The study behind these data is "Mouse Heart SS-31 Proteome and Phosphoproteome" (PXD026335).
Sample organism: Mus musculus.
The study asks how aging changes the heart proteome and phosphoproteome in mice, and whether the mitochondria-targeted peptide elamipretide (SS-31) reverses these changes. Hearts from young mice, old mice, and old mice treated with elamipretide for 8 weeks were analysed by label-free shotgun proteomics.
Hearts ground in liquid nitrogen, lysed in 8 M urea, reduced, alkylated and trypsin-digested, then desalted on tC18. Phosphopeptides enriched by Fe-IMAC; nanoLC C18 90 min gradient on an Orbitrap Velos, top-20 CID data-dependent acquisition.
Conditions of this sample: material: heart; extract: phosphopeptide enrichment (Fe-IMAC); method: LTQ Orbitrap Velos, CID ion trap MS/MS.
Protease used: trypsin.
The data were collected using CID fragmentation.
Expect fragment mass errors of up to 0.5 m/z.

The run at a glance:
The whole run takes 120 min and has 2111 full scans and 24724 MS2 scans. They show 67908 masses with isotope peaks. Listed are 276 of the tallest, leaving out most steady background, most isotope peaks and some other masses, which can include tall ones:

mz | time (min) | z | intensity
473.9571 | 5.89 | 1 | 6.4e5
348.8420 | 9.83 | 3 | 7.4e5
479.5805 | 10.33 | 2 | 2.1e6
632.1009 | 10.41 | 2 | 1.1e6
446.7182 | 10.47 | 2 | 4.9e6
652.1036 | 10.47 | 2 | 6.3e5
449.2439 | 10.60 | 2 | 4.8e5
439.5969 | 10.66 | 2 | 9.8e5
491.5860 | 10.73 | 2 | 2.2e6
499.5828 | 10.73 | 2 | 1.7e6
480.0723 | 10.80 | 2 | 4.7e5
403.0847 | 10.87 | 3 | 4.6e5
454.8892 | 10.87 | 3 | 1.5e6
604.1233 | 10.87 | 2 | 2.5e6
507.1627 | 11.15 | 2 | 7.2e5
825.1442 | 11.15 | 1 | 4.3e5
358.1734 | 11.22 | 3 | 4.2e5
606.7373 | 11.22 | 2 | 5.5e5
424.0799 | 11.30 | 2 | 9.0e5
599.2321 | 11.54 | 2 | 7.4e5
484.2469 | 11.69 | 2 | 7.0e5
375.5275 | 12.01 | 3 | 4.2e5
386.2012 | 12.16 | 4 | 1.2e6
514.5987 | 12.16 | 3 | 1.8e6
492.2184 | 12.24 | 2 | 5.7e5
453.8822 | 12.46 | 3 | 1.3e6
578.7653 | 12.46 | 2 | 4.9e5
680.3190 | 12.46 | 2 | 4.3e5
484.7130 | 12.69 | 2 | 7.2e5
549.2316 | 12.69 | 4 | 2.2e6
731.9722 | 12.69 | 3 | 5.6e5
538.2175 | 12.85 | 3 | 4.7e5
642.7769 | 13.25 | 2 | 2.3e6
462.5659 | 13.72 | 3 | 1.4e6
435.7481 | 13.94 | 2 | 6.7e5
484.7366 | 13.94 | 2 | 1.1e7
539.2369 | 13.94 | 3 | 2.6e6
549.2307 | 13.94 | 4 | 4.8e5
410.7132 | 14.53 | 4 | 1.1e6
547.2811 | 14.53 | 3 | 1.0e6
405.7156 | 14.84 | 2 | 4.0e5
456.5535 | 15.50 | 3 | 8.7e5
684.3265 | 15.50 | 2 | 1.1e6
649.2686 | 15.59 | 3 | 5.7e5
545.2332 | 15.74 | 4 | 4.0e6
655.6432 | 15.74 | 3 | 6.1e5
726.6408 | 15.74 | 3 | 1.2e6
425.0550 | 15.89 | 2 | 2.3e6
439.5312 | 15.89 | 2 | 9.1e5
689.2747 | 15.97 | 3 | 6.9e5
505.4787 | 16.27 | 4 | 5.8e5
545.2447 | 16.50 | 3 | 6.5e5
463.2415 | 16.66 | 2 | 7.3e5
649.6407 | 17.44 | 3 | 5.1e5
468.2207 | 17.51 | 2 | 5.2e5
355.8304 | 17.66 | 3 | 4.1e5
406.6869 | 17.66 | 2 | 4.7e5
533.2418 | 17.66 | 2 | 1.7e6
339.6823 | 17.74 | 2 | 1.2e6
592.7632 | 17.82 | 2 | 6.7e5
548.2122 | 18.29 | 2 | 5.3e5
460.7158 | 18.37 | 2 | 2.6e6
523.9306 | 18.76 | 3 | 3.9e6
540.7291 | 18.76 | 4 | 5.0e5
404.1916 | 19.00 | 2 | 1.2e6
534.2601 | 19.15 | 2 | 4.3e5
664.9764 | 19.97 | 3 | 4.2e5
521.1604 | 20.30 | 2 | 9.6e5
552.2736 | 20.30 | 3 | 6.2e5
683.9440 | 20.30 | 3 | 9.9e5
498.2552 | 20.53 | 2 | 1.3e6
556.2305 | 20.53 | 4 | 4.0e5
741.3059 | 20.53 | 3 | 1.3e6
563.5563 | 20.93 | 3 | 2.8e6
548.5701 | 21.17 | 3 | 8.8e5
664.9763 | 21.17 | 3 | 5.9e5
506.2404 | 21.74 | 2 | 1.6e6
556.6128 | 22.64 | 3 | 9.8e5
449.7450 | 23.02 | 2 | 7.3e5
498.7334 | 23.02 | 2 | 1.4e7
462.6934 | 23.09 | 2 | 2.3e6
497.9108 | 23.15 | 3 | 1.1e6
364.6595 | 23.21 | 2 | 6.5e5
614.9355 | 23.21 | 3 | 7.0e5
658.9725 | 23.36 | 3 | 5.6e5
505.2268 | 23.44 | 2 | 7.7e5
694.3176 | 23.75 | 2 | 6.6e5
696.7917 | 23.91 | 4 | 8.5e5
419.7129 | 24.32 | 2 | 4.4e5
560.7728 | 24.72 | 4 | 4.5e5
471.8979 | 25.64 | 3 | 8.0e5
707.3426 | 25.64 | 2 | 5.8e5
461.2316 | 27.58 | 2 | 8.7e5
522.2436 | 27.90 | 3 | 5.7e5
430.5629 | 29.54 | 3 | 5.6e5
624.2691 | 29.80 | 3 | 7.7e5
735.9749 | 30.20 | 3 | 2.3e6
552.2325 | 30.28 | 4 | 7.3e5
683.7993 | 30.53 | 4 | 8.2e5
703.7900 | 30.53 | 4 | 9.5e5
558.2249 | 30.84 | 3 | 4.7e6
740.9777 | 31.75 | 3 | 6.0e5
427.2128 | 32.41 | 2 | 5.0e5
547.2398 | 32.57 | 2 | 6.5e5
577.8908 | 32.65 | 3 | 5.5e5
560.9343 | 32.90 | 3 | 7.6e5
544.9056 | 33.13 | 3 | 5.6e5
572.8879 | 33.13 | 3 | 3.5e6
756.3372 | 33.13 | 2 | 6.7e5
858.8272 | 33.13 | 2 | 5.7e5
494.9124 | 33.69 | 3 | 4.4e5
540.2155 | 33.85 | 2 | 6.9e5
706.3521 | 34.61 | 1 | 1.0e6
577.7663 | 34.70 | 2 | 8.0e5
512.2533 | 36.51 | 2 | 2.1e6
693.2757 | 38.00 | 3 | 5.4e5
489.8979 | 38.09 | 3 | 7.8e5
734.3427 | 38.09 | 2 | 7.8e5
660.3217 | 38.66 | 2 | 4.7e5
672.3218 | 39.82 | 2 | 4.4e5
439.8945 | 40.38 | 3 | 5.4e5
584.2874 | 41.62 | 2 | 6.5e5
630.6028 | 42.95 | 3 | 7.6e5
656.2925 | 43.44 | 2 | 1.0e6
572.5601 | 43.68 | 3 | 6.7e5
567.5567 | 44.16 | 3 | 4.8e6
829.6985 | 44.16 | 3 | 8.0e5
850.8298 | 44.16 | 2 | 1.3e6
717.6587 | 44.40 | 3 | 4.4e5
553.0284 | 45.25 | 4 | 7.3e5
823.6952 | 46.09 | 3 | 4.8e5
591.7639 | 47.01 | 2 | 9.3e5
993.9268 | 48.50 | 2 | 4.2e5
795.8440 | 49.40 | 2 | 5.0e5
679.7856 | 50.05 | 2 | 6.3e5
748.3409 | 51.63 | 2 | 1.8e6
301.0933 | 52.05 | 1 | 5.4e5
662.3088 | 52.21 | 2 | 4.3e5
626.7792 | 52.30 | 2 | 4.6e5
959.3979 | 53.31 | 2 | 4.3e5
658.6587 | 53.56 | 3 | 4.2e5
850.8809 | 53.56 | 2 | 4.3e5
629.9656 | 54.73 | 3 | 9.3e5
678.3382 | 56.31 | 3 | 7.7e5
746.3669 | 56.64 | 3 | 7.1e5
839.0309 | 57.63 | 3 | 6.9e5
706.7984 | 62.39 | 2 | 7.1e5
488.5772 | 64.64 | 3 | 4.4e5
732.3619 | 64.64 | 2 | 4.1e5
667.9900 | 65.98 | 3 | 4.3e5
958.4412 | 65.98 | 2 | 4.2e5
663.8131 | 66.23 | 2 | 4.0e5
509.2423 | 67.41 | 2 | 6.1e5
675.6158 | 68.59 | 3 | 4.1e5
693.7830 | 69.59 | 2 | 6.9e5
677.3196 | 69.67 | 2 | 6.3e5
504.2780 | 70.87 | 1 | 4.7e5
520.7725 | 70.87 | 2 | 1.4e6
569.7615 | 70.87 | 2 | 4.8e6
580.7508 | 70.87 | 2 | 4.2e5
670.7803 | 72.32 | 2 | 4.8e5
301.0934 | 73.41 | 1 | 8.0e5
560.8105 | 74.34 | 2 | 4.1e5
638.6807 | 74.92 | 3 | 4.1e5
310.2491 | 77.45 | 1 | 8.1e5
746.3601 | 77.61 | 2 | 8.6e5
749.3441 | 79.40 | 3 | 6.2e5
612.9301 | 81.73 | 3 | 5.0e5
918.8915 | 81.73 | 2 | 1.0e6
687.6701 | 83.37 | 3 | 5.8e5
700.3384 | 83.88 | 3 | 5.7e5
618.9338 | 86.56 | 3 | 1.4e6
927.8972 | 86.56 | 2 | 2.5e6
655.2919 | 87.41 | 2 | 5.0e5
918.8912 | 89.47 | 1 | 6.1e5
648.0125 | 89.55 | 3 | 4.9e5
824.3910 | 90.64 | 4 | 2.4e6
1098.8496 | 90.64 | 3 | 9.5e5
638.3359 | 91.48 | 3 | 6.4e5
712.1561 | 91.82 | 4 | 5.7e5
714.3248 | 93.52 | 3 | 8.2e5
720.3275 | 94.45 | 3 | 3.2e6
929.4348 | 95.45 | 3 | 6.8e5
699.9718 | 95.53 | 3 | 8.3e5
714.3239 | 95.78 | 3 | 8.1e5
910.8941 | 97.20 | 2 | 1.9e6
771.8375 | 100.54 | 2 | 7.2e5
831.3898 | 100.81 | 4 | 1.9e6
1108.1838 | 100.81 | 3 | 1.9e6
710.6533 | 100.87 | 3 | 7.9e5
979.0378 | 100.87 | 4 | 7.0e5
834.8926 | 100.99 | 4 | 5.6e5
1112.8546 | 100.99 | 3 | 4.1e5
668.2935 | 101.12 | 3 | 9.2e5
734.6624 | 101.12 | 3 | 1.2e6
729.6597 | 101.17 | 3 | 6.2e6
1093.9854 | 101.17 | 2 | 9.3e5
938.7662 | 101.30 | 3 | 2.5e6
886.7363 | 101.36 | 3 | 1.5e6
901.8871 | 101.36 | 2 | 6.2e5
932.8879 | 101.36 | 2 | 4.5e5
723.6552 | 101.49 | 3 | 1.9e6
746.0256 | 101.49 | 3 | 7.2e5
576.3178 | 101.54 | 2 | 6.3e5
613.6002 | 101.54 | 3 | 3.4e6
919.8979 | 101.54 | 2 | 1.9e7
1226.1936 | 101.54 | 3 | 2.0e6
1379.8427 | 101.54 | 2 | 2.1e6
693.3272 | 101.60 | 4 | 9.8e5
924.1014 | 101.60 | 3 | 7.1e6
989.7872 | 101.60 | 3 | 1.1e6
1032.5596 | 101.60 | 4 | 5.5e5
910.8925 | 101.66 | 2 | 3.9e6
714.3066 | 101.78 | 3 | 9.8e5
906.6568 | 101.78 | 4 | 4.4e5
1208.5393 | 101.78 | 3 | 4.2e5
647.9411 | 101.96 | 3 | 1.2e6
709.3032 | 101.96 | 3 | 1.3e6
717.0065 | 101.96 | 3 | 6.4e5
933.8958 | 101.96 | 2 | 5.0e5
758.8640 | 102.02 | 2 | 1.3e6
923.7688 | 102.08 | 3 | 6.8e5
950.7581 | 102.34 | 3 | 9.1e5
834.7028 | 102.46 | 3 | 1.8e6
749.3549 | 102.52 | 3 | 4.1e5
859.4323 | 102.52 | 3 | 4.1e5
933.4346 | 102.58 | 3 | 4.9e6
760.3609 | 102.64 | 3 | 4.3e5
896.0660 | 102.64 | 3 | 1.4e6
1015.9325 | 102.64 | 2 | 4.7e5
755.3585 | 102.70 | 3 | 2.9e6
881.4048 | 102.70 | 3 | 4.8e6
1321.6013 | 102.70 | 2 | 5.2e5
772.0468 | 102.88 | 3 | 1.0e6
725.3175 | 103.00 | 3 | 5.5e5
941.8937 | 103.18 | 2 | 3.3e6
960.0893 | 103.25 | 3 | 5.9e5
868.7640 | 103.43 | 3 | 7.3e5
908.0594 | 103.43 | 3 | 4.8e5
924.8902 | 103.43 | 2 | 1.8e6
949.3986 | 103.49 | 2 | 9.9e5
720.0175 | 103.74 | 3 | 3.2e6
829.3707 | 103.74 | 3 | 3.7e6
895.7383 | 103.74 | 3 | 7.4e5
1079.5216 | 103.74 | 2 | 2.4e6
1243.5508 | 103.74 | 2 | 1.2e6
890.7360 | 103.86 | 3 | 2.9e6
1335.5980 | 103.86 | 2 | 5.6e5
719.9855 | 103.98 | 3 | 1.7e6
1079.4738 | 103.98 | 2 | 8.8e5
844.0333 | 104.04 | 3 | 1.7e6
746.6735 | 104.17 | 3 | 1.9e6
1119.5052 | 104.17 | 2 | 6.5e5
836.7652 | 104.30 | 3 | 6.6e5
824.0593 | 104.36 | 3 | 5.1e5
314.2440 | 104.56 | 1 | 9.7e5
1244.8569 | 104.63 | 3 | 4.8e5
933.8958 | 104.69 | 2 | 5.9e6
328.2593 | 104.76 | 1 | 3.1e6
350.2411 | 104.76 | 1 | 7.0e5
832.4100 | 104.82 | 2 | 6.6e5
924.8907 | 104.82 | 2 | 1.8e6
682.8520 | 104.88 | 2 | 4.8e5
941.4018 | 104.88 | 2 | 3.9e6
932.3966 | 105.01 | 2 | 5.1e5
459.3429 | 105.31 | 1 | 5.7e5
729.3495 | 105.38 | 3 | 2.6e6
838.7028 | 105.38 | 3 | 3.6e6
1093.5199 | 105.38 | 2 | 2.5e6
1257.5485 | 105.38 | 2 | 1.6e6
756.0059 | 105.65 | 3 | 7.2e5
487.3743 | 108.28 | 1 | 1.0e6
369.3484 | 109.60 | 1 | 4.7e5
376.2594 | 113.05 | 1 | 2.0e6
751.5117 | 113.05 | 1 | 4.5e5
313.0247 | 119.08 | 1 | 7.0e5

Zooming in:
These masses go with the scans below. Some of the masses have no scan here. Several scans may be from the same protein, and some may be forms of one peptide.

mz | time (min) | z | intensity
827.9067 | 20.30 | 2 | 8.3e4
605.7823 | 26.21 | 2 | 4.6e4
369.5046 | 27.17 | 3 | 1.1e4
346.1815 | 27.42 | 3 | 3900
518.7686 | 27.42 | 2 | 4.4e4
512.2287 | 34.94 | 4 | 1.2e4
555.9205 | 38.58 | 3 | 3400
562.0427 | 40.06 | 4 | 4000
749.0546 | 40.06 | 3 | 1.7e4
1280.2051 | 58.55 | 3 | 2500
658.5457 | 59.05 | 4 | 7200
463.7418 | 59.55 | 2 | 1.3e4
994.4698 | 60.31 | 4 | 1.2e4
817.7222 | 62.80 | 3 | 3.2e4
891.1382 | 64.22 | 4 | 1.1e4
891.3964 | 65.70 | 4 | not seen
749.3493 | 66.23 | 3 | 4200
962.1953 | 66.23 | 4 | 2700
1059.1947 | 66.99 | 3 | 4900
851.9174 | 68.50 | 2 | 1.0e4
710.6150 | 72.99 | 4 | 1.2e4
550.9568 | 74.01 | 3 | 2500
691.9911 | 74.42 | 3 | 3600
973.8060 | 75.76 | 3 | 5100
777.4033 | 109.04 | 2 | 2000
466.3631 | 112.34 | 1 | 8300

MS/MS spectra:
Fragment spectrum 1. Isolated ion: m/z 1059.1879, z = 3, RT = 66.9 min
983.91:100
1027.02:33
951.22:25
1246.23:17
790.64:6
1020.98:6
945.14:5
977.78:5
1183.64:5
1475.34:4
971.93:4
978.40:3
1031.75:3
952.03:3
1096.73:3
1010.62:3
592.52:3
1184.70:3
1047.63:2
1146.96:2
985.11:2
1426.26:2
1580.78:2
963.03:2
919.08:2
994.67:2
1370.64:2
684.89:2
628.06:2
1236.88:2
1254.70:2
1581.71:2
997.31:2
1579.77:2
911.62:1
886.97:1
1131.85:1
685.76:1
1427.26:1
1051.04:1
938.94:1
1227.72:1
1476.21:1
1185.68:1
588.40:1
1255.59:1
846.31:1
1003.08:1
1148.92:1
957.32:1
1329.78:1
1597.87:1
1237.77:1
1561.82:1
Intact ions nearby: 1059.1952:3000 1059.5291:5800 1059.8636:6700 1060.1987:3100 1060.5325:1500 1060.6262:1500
Proposed peptide: VKPPPS[+79.9663]PTTEGPSLQPDLAPEEAAGTQRPK (confidence 0.70) or VKPPPSPT[+79.9663]TEGPSLQPDLAPEEAAGTQRPK (confidence 0.10) or VKPPPSPTT[+79.9663]EGPSLQPDLAPEEAAGTQRPK (confidence 0.05)
These differ only in where the modification sits.
Labelled peaks (first sequence): 983.91 [y28+++], 1027.02 [precursor-H3PO4+++], 951.22 [y27+++], 1183.64 [y11], 1031.75 [y20++], 1010.62 [b29+++], 592.52 [y11++], 1184.70 [y11 M+1], 1146.96 [y22++]

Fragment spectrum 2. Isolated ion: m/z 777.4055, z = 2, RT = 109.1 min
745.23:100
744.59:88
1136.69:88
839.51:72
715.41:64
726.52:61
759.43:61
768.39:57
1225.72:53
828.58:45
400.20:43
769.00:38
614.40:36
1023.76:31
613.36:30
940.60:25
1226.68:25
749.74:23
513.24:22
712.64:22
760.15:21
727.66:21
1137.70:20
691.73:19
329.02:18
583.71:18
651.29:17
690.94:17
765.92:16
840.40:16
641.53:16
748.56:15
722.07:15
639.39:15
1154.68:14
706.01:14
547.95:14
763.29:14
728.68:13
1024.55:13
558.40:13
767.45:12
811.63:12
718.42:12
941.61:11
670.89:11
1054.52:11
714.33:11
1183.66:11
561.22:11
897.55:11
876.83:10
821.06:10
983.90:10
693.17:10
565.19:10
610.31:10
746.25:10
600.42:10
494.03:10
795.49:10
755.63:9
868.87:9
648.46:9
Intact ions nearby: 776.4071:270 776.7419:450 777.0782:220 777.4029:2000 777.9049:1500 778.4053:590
Proposed peptide: TQVQRLLTS[+79.9663]NSVK (confidence 0.60) or TQVQRLLTSNS[+79.9663]VK (confidence 0.35)
These differ only in where the modification sits.
Labelled peaks (first sequence): 839.51 [b7], 715.41 [y6], 726.52 [b6], 768.39 [precursor-H2O++], 1225.72 [y10], 828.58 [y7], 614.40 [y5], 613.36 [b5], 940.60 [b8], 727.66 [b6 M+1], 840.40 [b7 M+1]

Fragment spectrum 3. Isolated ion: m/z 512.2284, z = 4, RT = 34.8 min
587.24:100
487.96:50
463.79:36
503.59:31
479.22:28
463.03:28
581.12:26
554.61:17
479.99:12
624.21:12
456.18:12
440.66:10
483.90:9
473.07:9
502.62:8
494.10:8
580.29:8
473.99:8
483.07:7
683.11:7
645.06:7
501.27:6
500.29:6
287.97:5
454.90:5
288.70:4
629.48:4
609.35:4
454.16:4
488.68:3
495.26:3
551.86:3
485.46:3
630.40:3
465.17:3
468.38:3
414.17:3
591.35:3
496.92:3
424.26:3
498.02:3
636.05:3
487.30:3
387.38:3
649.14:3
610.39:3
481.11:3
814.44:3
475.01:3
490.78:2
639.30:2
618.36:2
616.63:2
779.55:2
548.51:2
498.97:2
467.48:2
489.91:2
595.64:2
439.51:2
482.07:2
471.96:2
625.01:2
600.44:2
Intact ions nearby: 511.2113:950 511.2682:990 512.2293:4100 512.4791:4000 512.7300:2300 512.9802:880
Proposed peptide: TGEPDEEEGTFRSS[+79.9663]IRR (confidence 0.40) or TGEPDEEEGTFRS[+79.9663]SIRR (confidence 0.40) or TGEPDEEEGT[+79.9663]FRSSIRR (confidence 0.20)
These differ only in where the modification sits.
Labelled peaks (first sequence): 587.24 [y14+++], 487.96 [precursor-H3PO4++++], 463.79 [b9-H2O++], 554.61 [y13+++ or y14-H3PO4+++], 473.07 [b9++], 580.29 [y9++], 500.29 [b5], 600.44 [y5-H3PO4]

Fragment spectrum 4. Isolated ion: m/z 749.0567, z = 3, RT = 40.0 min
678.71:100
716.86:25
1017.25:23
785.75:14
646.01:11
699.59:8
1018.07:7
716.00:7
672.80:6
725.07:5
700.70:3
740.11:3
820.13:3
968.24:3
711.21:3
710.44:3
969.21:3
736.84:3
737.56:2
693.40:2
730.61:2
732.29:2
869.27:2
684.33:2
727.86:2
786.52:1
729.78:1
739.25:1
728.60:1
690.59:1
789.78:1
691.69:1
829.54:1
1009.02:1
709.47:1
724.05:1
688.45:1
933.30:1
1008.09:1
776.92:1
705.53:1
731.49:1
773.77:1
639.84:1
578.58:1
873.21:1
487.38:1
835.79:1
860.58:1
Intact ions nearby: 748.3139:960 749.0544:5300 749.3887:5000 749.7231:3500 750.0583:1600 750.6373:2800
Proposed peptide: VIPAKS[+79.9663]PPPPTHNTQLGAPSR (confidence 0.98)
Labelled peaks: 678.71 [y19+++], 716.86 [precursor-H3PO4+++], 1017.25 [y19++], 785.75 [y15++], 646.01 [y18+++ or y19-H3PO4+++], 820.13 [y16-H3PO4++], 736.84 [y14++]

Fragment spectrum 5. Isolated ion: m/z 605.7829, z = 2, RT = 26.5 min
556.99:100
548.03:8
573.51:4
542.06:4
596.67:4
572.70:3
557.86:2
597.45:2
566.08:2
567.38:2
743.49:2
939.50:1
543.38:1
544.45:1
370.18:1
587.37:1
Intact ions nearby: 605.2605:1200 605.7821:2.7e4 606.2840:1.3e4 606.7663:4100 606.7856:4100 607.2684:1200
Proposed peptide: RGSS[+79.9663]AESALPR (confidence 0.55) or RGS[+79.9663]SAESALPR (confidence 0.35)
These differ only in where the modification sits.
Labelled peaks (first sequence): 556.99 [precursor-H3PO4++], 596.67 [precursor-H2O++], 939.50 [b9], 370.18 [b4-H3PO4]

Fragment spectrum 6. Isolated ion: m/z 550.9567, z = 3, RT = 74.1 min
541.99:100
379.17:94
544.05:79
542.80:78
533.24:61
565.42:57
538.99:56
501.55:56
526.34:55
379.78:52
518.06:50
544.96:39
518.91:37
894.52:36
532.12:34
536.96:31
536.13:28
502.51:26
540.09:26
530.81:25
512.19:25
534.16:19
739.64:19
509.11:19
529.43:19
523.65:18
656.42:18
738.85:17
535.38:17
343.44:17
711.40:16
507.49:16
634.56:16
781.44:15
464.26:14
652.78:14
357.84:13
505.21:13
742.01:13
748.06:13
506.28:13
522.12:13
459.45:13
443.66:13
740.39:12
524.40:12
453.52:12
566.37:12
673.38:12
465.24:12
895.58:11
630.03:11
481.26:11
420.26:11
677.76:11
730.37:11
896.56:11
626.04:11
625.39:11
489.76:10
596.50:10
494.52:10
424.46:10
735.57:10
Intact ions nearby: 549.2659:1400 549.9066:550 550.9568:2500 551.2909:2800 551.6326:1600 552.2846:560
Proposed peptide: [+27.9949]-RLSRTDLTDYLNR (confidence 0.30) or RLS[+27.9949]RTDLTDYLNR (confidence 0.15) or none of these (confidence 0.55)
These differ only in where the modification sits.
Labelled peaks (first sequence): 379.17 [b6++], 544.05 [b9++], 565.42 [y4], 894.52 [y7], 738.85 [b12++], 781.44 [y6], 505.21 [y8++], 566.37 [y4 M+1], 895.58 [y7 M+1]

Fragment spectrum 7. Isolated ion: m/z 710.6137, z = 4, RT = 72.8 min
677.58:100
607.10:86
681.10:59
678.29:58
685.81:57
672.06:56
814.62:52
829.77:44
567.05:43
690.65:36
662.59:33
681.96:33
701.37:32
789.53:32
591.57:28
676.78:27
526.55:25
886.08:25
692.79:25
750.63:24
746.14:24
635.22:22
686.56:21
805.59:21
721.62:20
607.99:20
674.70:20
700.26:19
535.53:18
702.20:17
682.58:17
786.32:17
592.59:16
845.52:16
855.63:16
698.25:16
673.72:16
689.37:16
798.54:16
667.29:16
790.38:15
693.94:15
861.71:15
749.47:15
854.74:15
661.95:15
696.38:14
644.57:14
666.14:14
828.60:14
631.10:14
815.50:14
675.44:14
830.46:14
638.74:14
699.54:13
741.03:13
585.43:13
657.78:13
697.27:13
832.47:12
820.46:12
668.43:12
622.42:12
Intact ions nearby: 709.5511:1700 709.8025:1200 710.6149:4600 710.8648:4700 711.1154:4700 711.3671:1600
Proposed peptide: RLQES[+79.9663]PSLSALSETQPPSPARPSVPK (confidence 0.40) or RLQESPSLS[+79.9663]ALSETQPPSPARPSVPK (confidence 0.20) or RLQESPS[+79.9663]LSALSETQPPSPARPSVPK (confidence 0.10) or none of these (confidence 0.30)
These differ only in where the modification sits.
Labelled peaks (first sequence): 789.53 [y15++], 746.14 [y14++]

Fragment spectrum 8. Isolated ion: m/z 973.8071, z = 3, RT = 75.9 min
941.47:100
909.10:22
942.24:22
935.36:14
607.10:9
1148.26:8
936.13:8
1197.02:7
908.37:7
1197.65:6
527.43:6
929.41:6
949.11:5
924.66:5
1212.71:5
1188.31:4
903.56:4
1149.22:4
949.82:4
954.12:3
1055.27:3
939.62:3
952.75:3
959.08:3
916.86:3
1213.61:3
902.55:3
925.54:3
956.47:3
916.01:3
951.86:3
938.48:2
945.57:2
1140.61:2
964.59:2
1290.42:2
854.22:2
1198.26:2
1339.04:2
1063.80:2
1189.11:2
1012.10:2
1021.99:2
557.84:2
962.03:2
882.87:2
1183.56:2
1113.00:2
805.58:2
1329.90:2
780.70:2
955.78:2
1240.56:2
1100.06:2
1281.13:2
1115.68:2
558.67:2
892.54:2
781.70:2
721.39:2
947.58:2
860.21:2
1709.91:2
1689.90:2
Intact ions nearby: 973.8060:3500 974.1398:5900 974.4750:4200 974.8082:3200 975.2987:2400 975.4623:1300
Proposed peptide: RLQES[+79.9663]PSLSALSETQPPS[+79.9663]PARPSVPK (confidence 0.45) or RLQES[+79.9663]PSLSALSETQPPSPARPS[+79.9663]VPK (confidence 0.20) or RLQESPS[+79.9663]LSALSETQPPS[+79.9663]PARPSVPK (confidence 0.10) or RLQESPSLS[+79.9663]ALSETQPPS[+79.9663]PARPSVPK (confidence 0.05) or none of these (confidence 0.20)
These differ only in where the modification sits.
Labelled peaks (first sequence): 941.47 [precursor-H3PO4+++], 607.10 [y11++], 1148.26 [b21-H3PO4++ or y22-H3PO4++], 902.55 [b17-H3PO4++], 951.86 [b17++], 854.22 [b16-H3PO4++], 557.84 [y11-H3PO4++]

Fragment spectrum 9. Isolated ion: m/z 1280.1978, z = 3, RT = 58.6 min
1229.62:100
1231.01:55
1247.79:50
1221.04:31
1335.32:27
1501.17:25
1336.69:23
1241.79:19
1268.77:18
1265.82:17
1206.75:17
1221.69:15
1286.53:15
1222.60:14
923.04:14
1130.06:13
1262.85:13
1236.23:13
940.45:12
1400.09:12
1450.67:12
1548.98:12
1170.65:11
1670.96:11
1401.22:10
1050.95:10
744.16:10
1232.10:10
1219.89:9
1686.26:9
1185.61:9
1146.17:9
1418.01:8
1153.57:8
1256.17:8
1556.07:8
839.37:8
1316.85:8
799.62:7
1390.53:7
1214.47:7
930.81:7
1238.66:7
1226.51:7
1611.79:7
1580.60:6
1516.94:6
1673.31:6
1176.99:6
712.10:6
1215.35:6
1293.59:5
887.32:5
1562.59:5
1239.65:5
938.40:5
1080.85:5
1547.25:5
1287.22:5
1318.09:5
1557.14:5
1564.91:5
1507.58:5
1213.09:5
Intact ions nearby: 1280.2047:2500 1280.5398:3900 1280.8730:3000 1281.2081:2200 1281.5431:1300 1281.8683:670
Proposed peptide: [-17.0265]-QADVADQQTTELPAENGETENQS[+79.9663]PASEEEKEAKSD (confidence 0.65) or [-17.0265]-QADVADQQTTELPAENGETENQSPASEEEKEAKS[+79.9663]D (confidence 0.10) or [-17.0265]-QADVADQQTTELPAENGETENQSPAS[+79.9663]EEEKEAKSD (confidence 0.10)
These differ only in where the modification sits.
Labelled peaks (first sequence): 1229.62 [y23-H3PO4++ or y22++], 1247.79 [precursor-H3PO4+++], 1221.04 [y22-H2O++], 1335.32 [y24++], 1130.06 [y20++], 1236.23 [b34+++], 940.45 [b9], 1170.65 [b11], 744.16 [y13++], 1219.89 [y33+++], 1686.26 [y30++], 1185.61 [y21-H2O++], 1153.57 [b11-NH3], 839.37 [b8], 1580.60 [b15], 1176.99 [b22++], 1564.91 [y28++]

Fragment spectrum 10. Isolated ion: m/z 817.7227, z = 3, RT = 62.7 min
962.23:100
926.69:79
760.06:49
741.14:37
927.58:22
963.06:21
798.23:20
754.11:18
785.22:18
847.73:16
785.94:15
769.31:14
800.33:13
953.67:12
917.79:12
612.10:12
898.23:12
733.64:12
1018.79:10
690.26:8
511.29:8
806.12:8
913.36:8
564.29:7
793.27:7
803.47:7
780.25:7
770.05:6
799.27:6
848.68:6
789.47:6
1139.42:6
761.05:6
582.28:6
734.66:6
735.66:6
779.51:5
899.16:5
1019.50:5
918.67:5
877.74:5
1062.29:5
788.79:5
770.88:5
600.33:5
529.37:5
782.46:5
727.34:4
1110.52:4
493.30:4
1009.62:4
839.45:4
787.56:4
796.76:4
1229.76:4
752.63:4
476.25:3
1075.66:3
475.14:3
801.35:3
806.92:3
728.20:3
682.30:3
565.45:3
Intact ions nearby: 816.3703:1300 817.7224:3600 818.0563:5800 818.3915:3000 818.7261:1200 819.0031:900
Proposed peptide: SSGPSLAGTVESRPQT[+79.9663]PLSEASGR (confidence 0.70) or SSGPSLAGTVESRPQTPLS[+79.9663]EASGR (confidence 0.15) or SSGPSLAGTVESRPQTPLSEAS[+79.9663]GR (confidence 0.10) or SSGPSLAGTVES[+79.9663]RPQTPLSEASGR (confidence 0.05)
These differ only in where the modification sits.
Labelled peaks (first sequence): 962.23 [y18++], 926.69 [y17++], 760.06 [y22+++], 741.14 [y21+++], 785.22 [precursor-H3PO4+++], 847.73 [y15++], 769.31 [b16-H3PO4++], 612.10 [y11++ or y17-H2O+++], 898.23 [y16++], 733.64 [y13++], 1018.79 [y19++], 690.26 [y12++], 511.29 [b6-H2O], 582.28 [b7-H2O], 600.33 [b7], 529.37 [b6], 1229.76 [b13]

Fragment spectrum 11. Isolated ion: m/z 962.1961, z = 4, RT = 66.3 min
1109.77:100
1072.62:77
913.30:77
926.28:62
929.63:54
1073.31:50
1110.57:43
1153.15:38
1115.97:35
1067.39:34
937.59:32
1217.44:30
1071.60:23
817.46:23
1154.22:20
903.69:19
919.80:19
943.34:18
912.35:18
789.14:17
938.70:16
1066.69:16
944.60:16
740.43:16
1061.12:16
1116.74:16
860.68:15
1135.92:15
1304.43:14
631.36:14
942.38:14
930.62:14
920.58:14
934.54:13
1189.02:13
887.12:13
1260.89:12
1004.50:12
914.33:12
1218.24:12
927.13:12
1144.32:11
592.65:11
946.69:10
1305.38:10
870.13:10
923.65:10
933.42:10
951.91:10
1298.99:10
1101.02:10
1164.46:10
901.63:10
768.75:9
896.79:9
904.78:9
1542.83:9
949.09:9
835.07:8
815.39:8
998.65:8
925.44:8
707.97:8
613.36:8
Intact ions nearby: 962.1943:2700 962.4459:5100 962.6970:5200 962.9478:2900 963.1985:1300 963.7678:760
Proposed peptide: ANSTQEPSQQPASSGASPLSASEGPES[+79.9663]PGSSRPSVAGLR (confidence 0.98)
Labelled peaks: 1109.77 [y22++], 1072.62 [y33+++], 1153.15 [y23++], 1115.97 [y34+++], 937.59 [precursor-H3PO4++++], 1217.44 [y25++], 1071.60 [b10], 817.46 [y16++], 943.34 [b9], 789.14 [y15++], 1061.12 [y21++], 1304.43 [y27++], 631.36 [b6], 942.38 [y9], 1189.02 [y24++], 1260.89 [y26++], 1004.50 [y20++], 815.39 [b8]

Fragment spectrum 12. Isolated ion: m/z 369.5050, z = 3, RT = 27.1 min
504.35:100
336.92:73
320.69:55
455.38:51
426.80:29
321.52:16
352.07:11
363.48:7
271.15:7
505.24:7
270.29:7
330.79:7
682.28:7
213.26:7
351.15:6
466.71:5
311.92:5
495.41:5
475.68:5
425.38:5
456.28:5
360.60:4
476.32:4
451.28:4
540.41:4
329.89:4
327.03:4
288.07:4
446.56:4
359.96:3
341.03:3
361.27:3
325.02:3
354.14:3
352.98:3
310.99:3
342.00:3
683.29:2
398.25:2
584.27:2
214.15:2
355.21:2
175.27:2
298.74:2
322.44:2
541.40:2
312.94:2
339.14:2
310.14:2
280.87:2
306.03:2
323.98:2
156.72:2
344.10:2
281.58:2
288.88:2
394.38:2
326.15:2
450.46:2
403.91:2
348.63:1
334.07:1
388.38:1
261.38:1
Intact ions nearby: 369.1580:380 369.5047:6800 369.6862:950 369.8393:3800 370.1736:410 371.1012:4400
Proposed peptide: VGGS[+79.9663]SVDLHR (confidence 0.65) or VGGSS[+79.9663]VDLHR (confidence 0.35)
These differ only in where the modification sits.
Labelled peaks (first sequence): 504.35 [y9++], 336.92 [precursor-H3PO4+++], 455.38 [y9-H3PO4++], 426.80 [y8-H3PO4++], 682.28 [b7], 425.38 [y3], 540.41 [y4], 683.29 [b7 M+1], 584.27 [b7-H3PO4], 175.27 [y1], 541.40 [y4 M+1]

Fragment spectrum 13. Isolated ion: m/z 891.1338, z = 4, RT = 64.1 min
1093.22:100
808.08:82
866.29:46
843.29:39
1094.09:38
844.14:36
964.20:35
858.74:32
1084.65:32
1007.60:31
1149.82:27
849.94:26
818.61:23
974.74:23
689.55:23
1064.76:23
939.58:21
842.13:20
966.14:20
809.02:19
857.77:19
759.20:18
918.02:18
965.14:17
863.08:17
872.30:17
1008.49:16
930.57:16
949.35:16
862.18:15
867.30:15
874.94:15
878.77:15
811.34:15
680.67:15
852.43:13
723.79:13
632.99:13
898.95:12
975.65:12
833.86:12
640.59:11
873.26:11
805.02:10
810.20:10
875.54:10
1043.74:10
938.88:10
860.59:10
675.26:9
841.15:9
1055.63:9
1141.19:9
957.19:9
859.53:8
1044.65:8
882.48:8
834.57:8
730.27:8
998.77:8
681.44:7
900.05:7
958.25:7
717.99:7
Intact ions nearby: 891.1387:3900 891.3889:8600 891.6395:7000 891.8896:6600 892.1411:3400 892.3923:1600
Proposed peptide: ANGHSTDQPQDLLGNSLQAPAS[+79.9663]PSSSTSSHC[+57.0215]SSR (confidence 0.40) or ANGHSTDQPQDLLGNSLQAPASPSSSTSSHC[+57.0215]SS[+79.9663]R (confidence 0.10) or ANGHSTDQPQDLLGNSLQAPASPSSSTSSHC[+57.0215]S[+79.9663]SR (confidence 0.10) or ANGHSTDQPQDLLGNSLQAPASPSSSTSS[+79.9663]HC[+57.0215]SSR (confidence 0.05) or none of these (confidence 0.35)
These differ only in where the modification sits.
Labelled peaks (first sequence): 1093.22 [y21++ or b22-H3PO4++], 808.08 [y15++], 964.20 [y18++], 1007.60 [y19++], 1149.82 [y22++], 818.61 [b16++], 974.74 [b19++], 689.55 [b13++], 1064.76 [y20++], 874.94 [b17++], 811.34 [b8], 632.99 [b12++], 938.88 [b18++], 717.99 [b14++]

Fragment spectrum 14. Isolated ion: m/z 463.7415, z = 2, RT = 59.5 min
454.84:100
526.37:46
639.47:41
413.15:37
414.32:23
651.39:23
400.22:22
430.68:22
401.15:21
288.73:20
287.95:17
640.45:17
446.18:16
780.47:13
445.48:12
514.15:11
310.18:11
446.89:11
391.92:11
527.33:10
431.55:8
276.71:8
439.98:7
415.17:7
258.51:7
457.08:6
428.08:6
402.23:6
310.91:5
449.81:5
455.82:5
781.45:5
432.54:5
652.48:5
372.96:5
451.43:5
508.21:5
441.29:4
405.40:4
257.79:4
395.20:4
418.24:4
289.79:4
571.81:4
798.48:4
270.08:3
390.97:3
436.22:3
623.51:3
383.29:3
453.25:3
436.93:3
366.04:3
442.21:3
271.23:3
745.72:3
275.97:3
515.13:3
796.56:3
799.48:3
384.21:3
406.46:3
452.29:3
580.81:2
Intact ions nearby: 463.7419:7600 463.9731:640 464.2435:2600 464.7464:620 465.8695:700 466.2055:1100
Proposed peptide: [+27.9949]-VC[+57.0215]LLHEK (confidence 0.80) or none of these (confidence 0.20)
Labelled peaks: 454.84 [precursor-H2O++], 526.37 [y4], 639.47 [y5], 413.15 [y3], 651.39 [b5], 400.22 [y6++], 287.95 [b2], 640.45 [y5 M+1], 780.47 [b6], 514.15 [b4], 527.33 [y4 M+1], 652.48 [b5 M+1], 395.20 [y3-H2O], 270.08 [b2-H2O], 383.29 [b3-H2O], 515.13 [b4 M+1]

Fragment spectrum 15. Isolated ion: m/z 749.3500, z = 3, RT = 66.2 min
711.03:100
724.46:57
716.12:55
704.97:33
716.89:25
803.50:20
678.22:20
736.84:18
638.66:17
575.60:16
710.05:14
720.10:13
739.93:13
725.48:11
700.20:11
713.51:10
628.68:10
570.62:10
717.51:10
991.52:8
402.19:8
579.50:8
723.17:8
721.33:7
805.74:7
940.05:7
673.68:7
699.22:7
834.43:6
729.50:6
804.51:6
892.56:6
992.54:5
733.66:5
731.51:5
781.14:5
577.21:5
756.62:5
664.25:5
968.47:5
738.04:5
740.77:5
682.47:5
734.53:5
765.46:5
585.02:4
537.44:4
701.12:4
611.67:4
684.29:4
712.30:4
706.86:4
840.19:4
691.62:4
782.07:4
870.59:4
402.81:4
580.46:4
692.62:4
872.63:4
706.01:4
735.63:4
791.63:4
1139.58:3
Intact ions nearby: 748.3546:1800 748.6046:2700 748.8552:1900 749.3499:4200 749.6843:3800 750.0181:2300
Proposed peptide: SLS[+79.9663]PAKEVVSS[+79.9663]PTPESTTLR (confidence 0.45) or SLS[+79.9663]PAKEVVSSPT[+79.9663]PESTTLR (confidence 0.15) or S[+79.9663]LSPAKEVVSS[+79.9663]PTPESTTLR (confidence 0.15) or S[+79.9663]LSPAKEVVSSPT[+79.9663]PESTTLR (confidence 0.05) or none of these (confidence 0.20)
These differ only in where the modification sits.
Labelled peaks (first sequence): 803.50 [y7], 678.22 [y12++ or y13-H3PO4++], 713.51 [b13-H2O++], 628.68 [y11++ or y12-H3PO4++], 991.52 [b9], 402.19 [y7++], 940.05 [y17++], 804.51 [y7 M+1], 892.56 [b8], 992.54 [b9 M+1], 577.21 [y5], 664.25 [b6]

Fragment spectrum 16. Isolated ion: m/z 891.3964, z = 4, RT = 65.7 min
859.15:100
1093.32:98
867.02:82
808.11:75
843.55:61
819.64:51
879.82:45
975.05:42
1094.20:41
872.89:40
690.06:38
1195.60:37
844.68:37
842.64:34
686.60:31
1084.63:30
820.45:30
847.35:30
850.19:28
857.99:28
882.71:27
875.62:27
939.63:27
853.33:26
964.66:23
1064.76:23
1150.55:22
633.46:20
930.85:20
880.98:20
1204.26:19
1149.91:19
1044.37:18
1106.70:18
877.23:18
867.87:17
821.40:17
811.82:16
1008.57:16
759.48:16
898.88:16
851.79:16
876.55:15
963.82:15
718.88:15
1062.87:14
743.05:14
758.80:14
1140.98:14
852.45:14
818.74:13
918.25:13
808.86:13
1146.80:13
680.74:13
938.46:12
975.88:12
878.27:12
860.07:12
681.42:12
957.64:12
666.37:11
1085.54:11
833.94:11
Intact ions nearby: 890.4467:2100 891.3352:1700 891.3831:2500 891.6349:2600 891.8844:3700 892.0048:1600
Proposed peptide: AN[+0.9840]GHSTDQPQDLLGNSLQAPASPS[+79.9663]SSTSSHC[+57.0215]SSR (confidence 0.35) or ANGHSTDQPQDLLGN[+0.9840]SLQAPASPS[+79.9663]SSTSSHC[+57.0215]SSR (confidence 0.20) or none of these (confidence 0.45)
Labelled peaks (first sequence): 1093.32 [y21++], 867.02 [precursor-H3PO4++++], 808.11 [y15++], 843.55 [y16++], 975.05 [b19++], 690.06 [b13++], 875.62 [b17++], 939.63 [b18++], 1064.76 [y20++], 633.46 [b12++], 1008.57 [y9], 963.82 [y18++]

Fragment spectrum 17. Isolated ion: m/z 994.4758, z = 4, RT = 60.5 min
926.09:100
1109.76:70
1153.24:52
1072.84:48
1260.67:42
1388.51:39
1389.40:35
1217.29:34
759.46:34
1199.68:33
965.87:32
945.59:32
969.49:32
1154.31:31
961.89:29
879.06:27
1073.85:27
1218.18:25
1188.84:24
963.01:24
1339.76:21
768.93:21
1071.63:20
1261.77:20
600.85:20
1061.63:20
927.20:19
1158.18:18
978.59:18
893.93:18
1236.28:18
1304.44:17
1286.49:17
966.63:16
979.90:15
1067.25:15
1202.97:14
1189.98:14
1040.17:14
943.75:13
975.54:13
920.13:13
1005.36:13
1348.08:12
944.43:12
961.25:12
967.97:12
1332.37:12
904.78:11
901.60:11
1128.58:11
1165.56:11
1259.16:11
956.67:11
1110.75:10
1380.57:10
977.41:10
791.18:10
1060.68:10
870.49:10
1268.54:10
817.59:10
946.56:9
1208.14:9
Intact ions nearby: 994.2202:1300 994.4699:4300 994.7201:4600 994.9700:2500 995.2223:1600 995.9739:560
Proposed peptide: KANSTQEPSQQPASSGASPLSASEGPES[+79.9663]PGSSRPSVAGLR with an M+1 precursor (confidence 0.45) or KANSTQEPSQQPASSGASPLSAS[+79.9663]EGPESPGSSRPSVAGLR with an M+1 precursor (confidence 0.10) or KANSTQEPSQQPASSGASPLS[+79.9663]ASEGPESPGSSRPSVAGLR with an M+1 precursor (confidence 0.05) or none of these (confidence 0.40)
These differ only in where the modification sits.
Labelled peaks (first sequence): 926.09 [y29+++], 1109.76 [y22++], 1153.24 [y23++], 1072.84 [y33+++], 1260.67 [y26++], 1388.51 [y29++], 1217.29 [y25++], 759.46 [b7], 1199.68 [b11 or b25++], 969.49 [precursor-H3PO4++++], 879.06 [b18++], 1188.84 [y24++], 1339.76 [y28++ or a13], 1071.63 [b10], 961.25 [y19++], 817.59 [y16++]

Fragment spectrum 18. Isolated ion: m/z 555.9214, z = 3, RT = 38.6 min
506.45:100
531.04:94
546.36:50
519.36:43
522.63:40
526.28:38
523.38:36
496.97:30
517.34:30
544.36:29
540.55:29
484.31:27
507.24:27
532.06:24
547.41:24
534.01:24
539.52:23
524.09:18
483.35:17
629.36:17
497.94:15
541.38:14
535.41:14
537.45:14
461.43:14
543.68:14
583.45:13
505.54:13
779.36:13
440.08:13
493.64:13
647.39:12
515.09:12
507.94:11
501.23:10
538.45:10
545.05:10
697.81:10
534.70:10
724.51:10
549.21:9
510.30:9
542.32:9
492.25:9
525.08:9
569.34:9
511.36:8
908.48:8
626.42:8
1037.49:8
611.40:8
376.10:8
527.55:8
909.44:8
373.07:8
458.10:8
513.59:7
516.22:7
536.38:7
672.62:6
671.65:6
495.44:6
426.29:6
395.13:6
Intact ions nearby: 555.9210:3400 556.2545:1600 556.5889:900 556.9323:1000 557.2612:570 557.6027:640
Proposed peptide: KGPT[+79.9663]TDVEEAGQTPR (confidence 0.50) or KGPTT[+79.9663]DVEEAGQTPR (confidence 0.45)
These differ only in where the modification sits.
Labelled peaks (first sequence): 519.36 [b9++], 629.36 [y6], 583.45 [b11++], 779.36 [b7], 493.64 [y9++], 647.39 [b12++], 501.23 [y4], 697.81 [b13++ or b14-H3PO4++], 908.48 [b8], 1037.49 [b9], 611.40 [y6-H2O], 373.07 [y3]

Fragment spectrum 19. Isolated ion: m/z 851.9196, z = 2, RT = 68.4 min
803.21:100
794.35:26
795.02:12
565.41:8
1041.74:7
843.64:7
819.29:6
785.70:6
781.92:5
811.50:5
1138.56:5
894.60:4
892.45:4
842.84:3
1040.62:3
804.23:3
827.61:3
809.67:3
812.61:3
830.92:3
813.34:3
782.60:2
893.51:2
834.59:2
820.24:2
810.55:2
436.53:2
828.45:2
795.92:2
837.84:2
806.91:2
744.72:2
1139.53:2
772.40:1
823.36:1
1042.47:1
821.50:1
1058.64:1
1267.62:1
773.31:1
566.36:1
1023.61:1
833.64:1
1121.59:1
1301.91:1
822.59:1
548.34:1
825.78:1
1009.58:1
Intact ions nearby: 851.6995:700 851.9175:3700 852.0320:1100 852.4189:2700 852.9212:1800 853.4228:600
Proposed peptide: RLS[+79.9663]RTDLTDYLNR (confidence 0.65) or RLSRT[+79.9663]DLTDYLNR (confidence 0.20)
These differ only in where the modification sits.
Labelled peaks (first sequence): 803.21 [precursor-H3PO4++], 1138.56 [b9], 1040.62 [b9-H3PO4], 809.67 [b6], 1139.53 [b9 M+1]

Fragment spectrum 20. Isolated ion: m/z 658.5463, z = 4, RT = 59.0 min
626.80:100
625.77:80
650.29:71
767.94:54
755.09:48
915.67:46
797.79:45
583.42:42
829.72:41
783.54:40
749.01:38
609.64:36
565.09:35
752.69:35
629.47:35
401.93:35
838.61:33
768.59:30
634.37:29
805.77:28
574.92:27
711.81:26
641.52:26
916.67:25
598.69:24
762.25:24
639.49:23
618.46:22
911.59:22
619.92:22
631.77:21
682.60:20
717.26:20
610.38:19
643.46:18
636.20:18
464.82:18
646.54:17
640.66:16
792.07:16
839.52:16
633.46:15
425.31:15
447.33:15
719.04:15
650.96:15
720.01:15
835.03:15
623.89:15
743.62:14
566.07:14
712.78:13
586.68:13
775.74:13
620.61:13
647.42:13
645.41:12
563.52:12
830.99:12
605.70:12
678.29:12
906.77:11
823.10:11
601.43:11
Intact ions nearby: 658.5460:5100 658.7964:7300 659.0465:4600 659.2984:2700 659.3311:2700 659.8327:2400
Proposed peptide: [+27.9949]-VNKEC[+57.0215]C[+57.0215]HGDLLEC[+57.0215]ADDRAELAK (confidence 0.65) or none of these (confidence 0.35)
Labelled peaks: 767.94 [b19+++], 915.67 [b15++], 752.69 [y13++], 401.93 [y7++], 838.61 [y15++], 639.49 [y11++]

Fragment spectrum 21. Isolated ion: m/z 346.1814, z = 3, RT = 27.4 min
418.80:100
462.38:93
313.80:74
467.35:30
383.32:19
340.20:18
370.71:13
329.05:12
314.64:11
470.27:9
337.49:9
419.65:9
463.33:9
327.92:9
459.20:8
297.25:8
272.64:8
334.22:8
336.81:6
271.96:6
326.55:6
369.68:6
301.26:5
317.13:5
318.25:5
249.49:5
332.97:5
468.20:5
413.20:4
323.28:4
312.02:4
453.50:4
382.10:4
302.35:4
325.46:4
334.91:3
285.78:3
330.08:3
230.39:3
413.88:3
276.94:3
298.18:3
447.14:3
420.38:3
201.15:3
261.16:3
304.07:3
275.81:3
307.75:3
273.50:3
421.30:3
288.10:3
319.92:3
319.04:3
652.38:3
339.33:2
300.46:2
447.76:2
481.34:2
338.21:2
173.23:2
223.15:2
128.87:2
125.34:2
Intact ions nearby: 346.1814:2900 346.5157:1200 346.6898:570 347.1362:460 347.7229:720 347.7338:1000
Proposed peptide: LSALGRS[+79.9663]PR (confidence 0.98)
Labelled peaks: 418.80 [y7++], 462.38 [y8++], 313.80 [precursor-H3PO4+++], 383.32 [y6++ or b7++], 201.15 [b2], 652.38 [y5]

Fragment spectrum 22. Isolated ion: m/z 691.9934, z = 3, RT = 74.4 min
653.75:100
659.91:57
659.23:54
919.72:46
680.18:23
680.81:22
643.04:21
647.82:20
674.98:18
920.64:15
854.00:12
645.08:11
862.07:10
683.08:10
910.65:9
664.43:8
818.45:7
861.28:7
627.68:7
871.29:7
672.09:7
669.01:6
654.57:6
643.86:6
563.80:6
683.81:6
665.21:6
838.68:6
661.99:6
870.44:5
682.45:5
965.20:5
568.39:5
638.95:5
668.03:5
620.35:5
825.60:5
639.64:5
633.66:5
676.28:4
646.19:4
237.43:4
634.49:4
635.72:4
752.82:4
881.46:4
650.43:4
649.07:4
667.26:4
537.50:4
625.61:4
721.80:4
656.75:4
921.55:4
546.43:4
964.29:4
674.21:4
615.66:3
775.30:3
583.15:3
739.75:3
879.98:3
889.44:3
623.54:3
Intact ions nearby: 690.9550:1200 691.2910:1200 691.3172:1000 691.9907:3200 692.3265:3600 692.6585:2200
Proposed peptide: VHMITENINTS[+79.9663]WGNIHK (confidence 0.65) or VHMITENINT[+79.9663]SWGNIHK (confidence 0.25)
These differ only in where the modification sits.
Labelled peaks (first sequence): 919.72 [y15++], 854.00 [y14++], 910.65 [y15-H2O++], 870.44 [y15-H3PO4++], 682.45 [y11++]

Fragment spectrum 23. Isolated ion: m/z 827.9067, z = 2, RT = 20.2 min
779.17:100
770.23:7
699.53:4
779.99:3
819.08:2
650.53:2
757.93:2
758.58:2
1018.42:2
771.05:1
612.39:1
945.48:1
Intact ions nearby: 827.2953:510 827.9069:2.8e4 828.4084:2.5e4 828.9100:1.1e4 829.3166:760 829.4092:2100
Proposed peptide: [+42.0106]-SQPGPKPAAS[+79.9663]PRPSR (confidence 0.80) or none of these (confidence 0.20)
Labelled peaks: 699.53 [y13++], 819.08 [precursor-H2O++], 945.48 [b10-H3PO4]

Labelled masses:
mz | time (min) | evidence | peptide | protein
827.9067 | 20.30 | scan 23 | [+42.0106]-SQPGPKPAAS[+79.9663]PRPSR (uncertain) | Cast, if the peptide is right
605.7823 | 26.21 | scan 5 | RGSS[+79.9663]AESALPR (site uncertain) | Speg
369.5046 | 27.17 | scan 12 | VGGS[+79.9663]SVDLHR (site uncertain) | Ctnnd1
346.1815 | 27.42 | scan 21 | LSALGRS[+79.9663]PR | Speg
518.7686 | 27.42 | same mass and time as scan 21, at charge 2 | LSALGRS[+79.9663]PR | Speg
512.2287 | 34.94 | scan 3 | TGEPDEEEGTFRSS[+79.9663]IRR (site uncertain) | Fxyd1
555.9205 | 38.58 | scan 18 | KGPT[+79.9663]TDVEEAGQTPR (site uncertain) | Myo18a
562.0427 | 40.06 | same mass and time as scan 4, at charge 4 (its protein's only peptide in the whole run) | VIPAKS[+79.9663]PPPPTHNTQLGAPSR | Mef2d (rests on one peptide)
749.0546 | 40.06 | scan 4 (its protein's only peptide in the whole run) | VIPAKS[+79.9663]PPPPTHNTQLGAPSR | Mef2d (rests on one peptide)
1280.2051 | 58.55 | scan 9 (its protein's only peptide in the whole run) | [-17.0265]-QADVADQQTTELPAENGETENQS[+79.9663]PASEEEKEAKSD (site uncertain) | Hmgn1 (rests on one peptide)
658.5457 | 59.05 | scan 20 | [+27.9949]-VNKEC[+57.0215]C[+57.0215]HGDLLEC[+57.0215]ADDRAELAK (uncertain) | Alb, if the peptide is right
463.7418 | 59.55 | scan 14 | [+27.9949]-VC[+57.0215]LLHEK (uncertain) | Alb, if the peptide is right
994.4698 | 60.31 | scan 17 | KANSTQEPSQQPASSGASPLSASEGPES[+79.9663]PGSSRPSVAGLR with an M+1 precursor (only a guess) | Pdlim5, if the peptide is right
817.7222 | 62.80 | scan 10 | SSGPSLAGTVESRPQT[+79.9663]PLSEASGR (site uncertain) | Speg
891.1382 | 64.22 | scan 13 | ANGHSTDQPQDLLGNSLQAPAS[+79.9663]PSSSTSSHC[+57.0215]SSR (only a guess) | Pakap, if the peptide is right
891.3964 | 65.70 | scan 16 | AN[+0.9840]GHSTDQPQDLLGNSLQAPASPS[+79.9663]SSTSSHC[+57.0215]SSR (only a guess) | Pakap, if the peptide is right
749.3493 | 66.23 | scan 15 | SLS[+79.9663]PAKEVVSS[+79.9663]PTPESTTLR (site uncertain) | Speg
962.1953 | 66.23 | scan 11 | ANSTQEPSQQPASSGASPLSASEGPES[+79.9663]PGSSRPSVAGLR | Pdlim5
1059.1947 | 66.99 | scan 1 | VKPPPS[+79.9663]PTTEGPSLQPDLAPEEAAGTQRPK (site uncertain) | Pakap
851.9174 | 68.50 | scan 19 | RLS[+79.9663]RTDLTDYLNR (site uncertain) | Uqcrc1
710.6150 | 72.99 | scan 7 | RLQES[+79.9663]PSLSALSETQPPSPARPSVPK (only a guess) | Speg, if the peptide is right
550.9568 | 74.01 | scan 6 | [+27.9949]-RLSRTDLTDYLNR (only a guess) | Uqcrc1, if the peptide is right
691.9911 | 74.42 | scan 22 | VHMITENINTS[+79.9663]WGNIHK (site uncertain) | Dmd
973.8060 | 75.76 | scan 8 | RLQES[+79.9663]PSLSALSETQPPS[+79.9663]PARPSVPK (only a guess) | Speg, if the peptide is right
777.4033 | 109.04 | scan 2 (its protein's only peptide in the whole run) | TQVQRLLTS[+79.9663]NSVK (site uncertain) | Cep152 (rests on one peptide)
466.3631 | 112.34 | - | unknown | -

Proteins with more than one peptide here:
- Scans 5, 10, 15 and 21: 4 peptides of Striated muscle-specific serine/threonine-protein kinase (Speg, Q62407). These scans cover residues 364-396, 2017-2027 and 2934-2953 of its 3262 residues. Scans 7 and 8 may belong here too.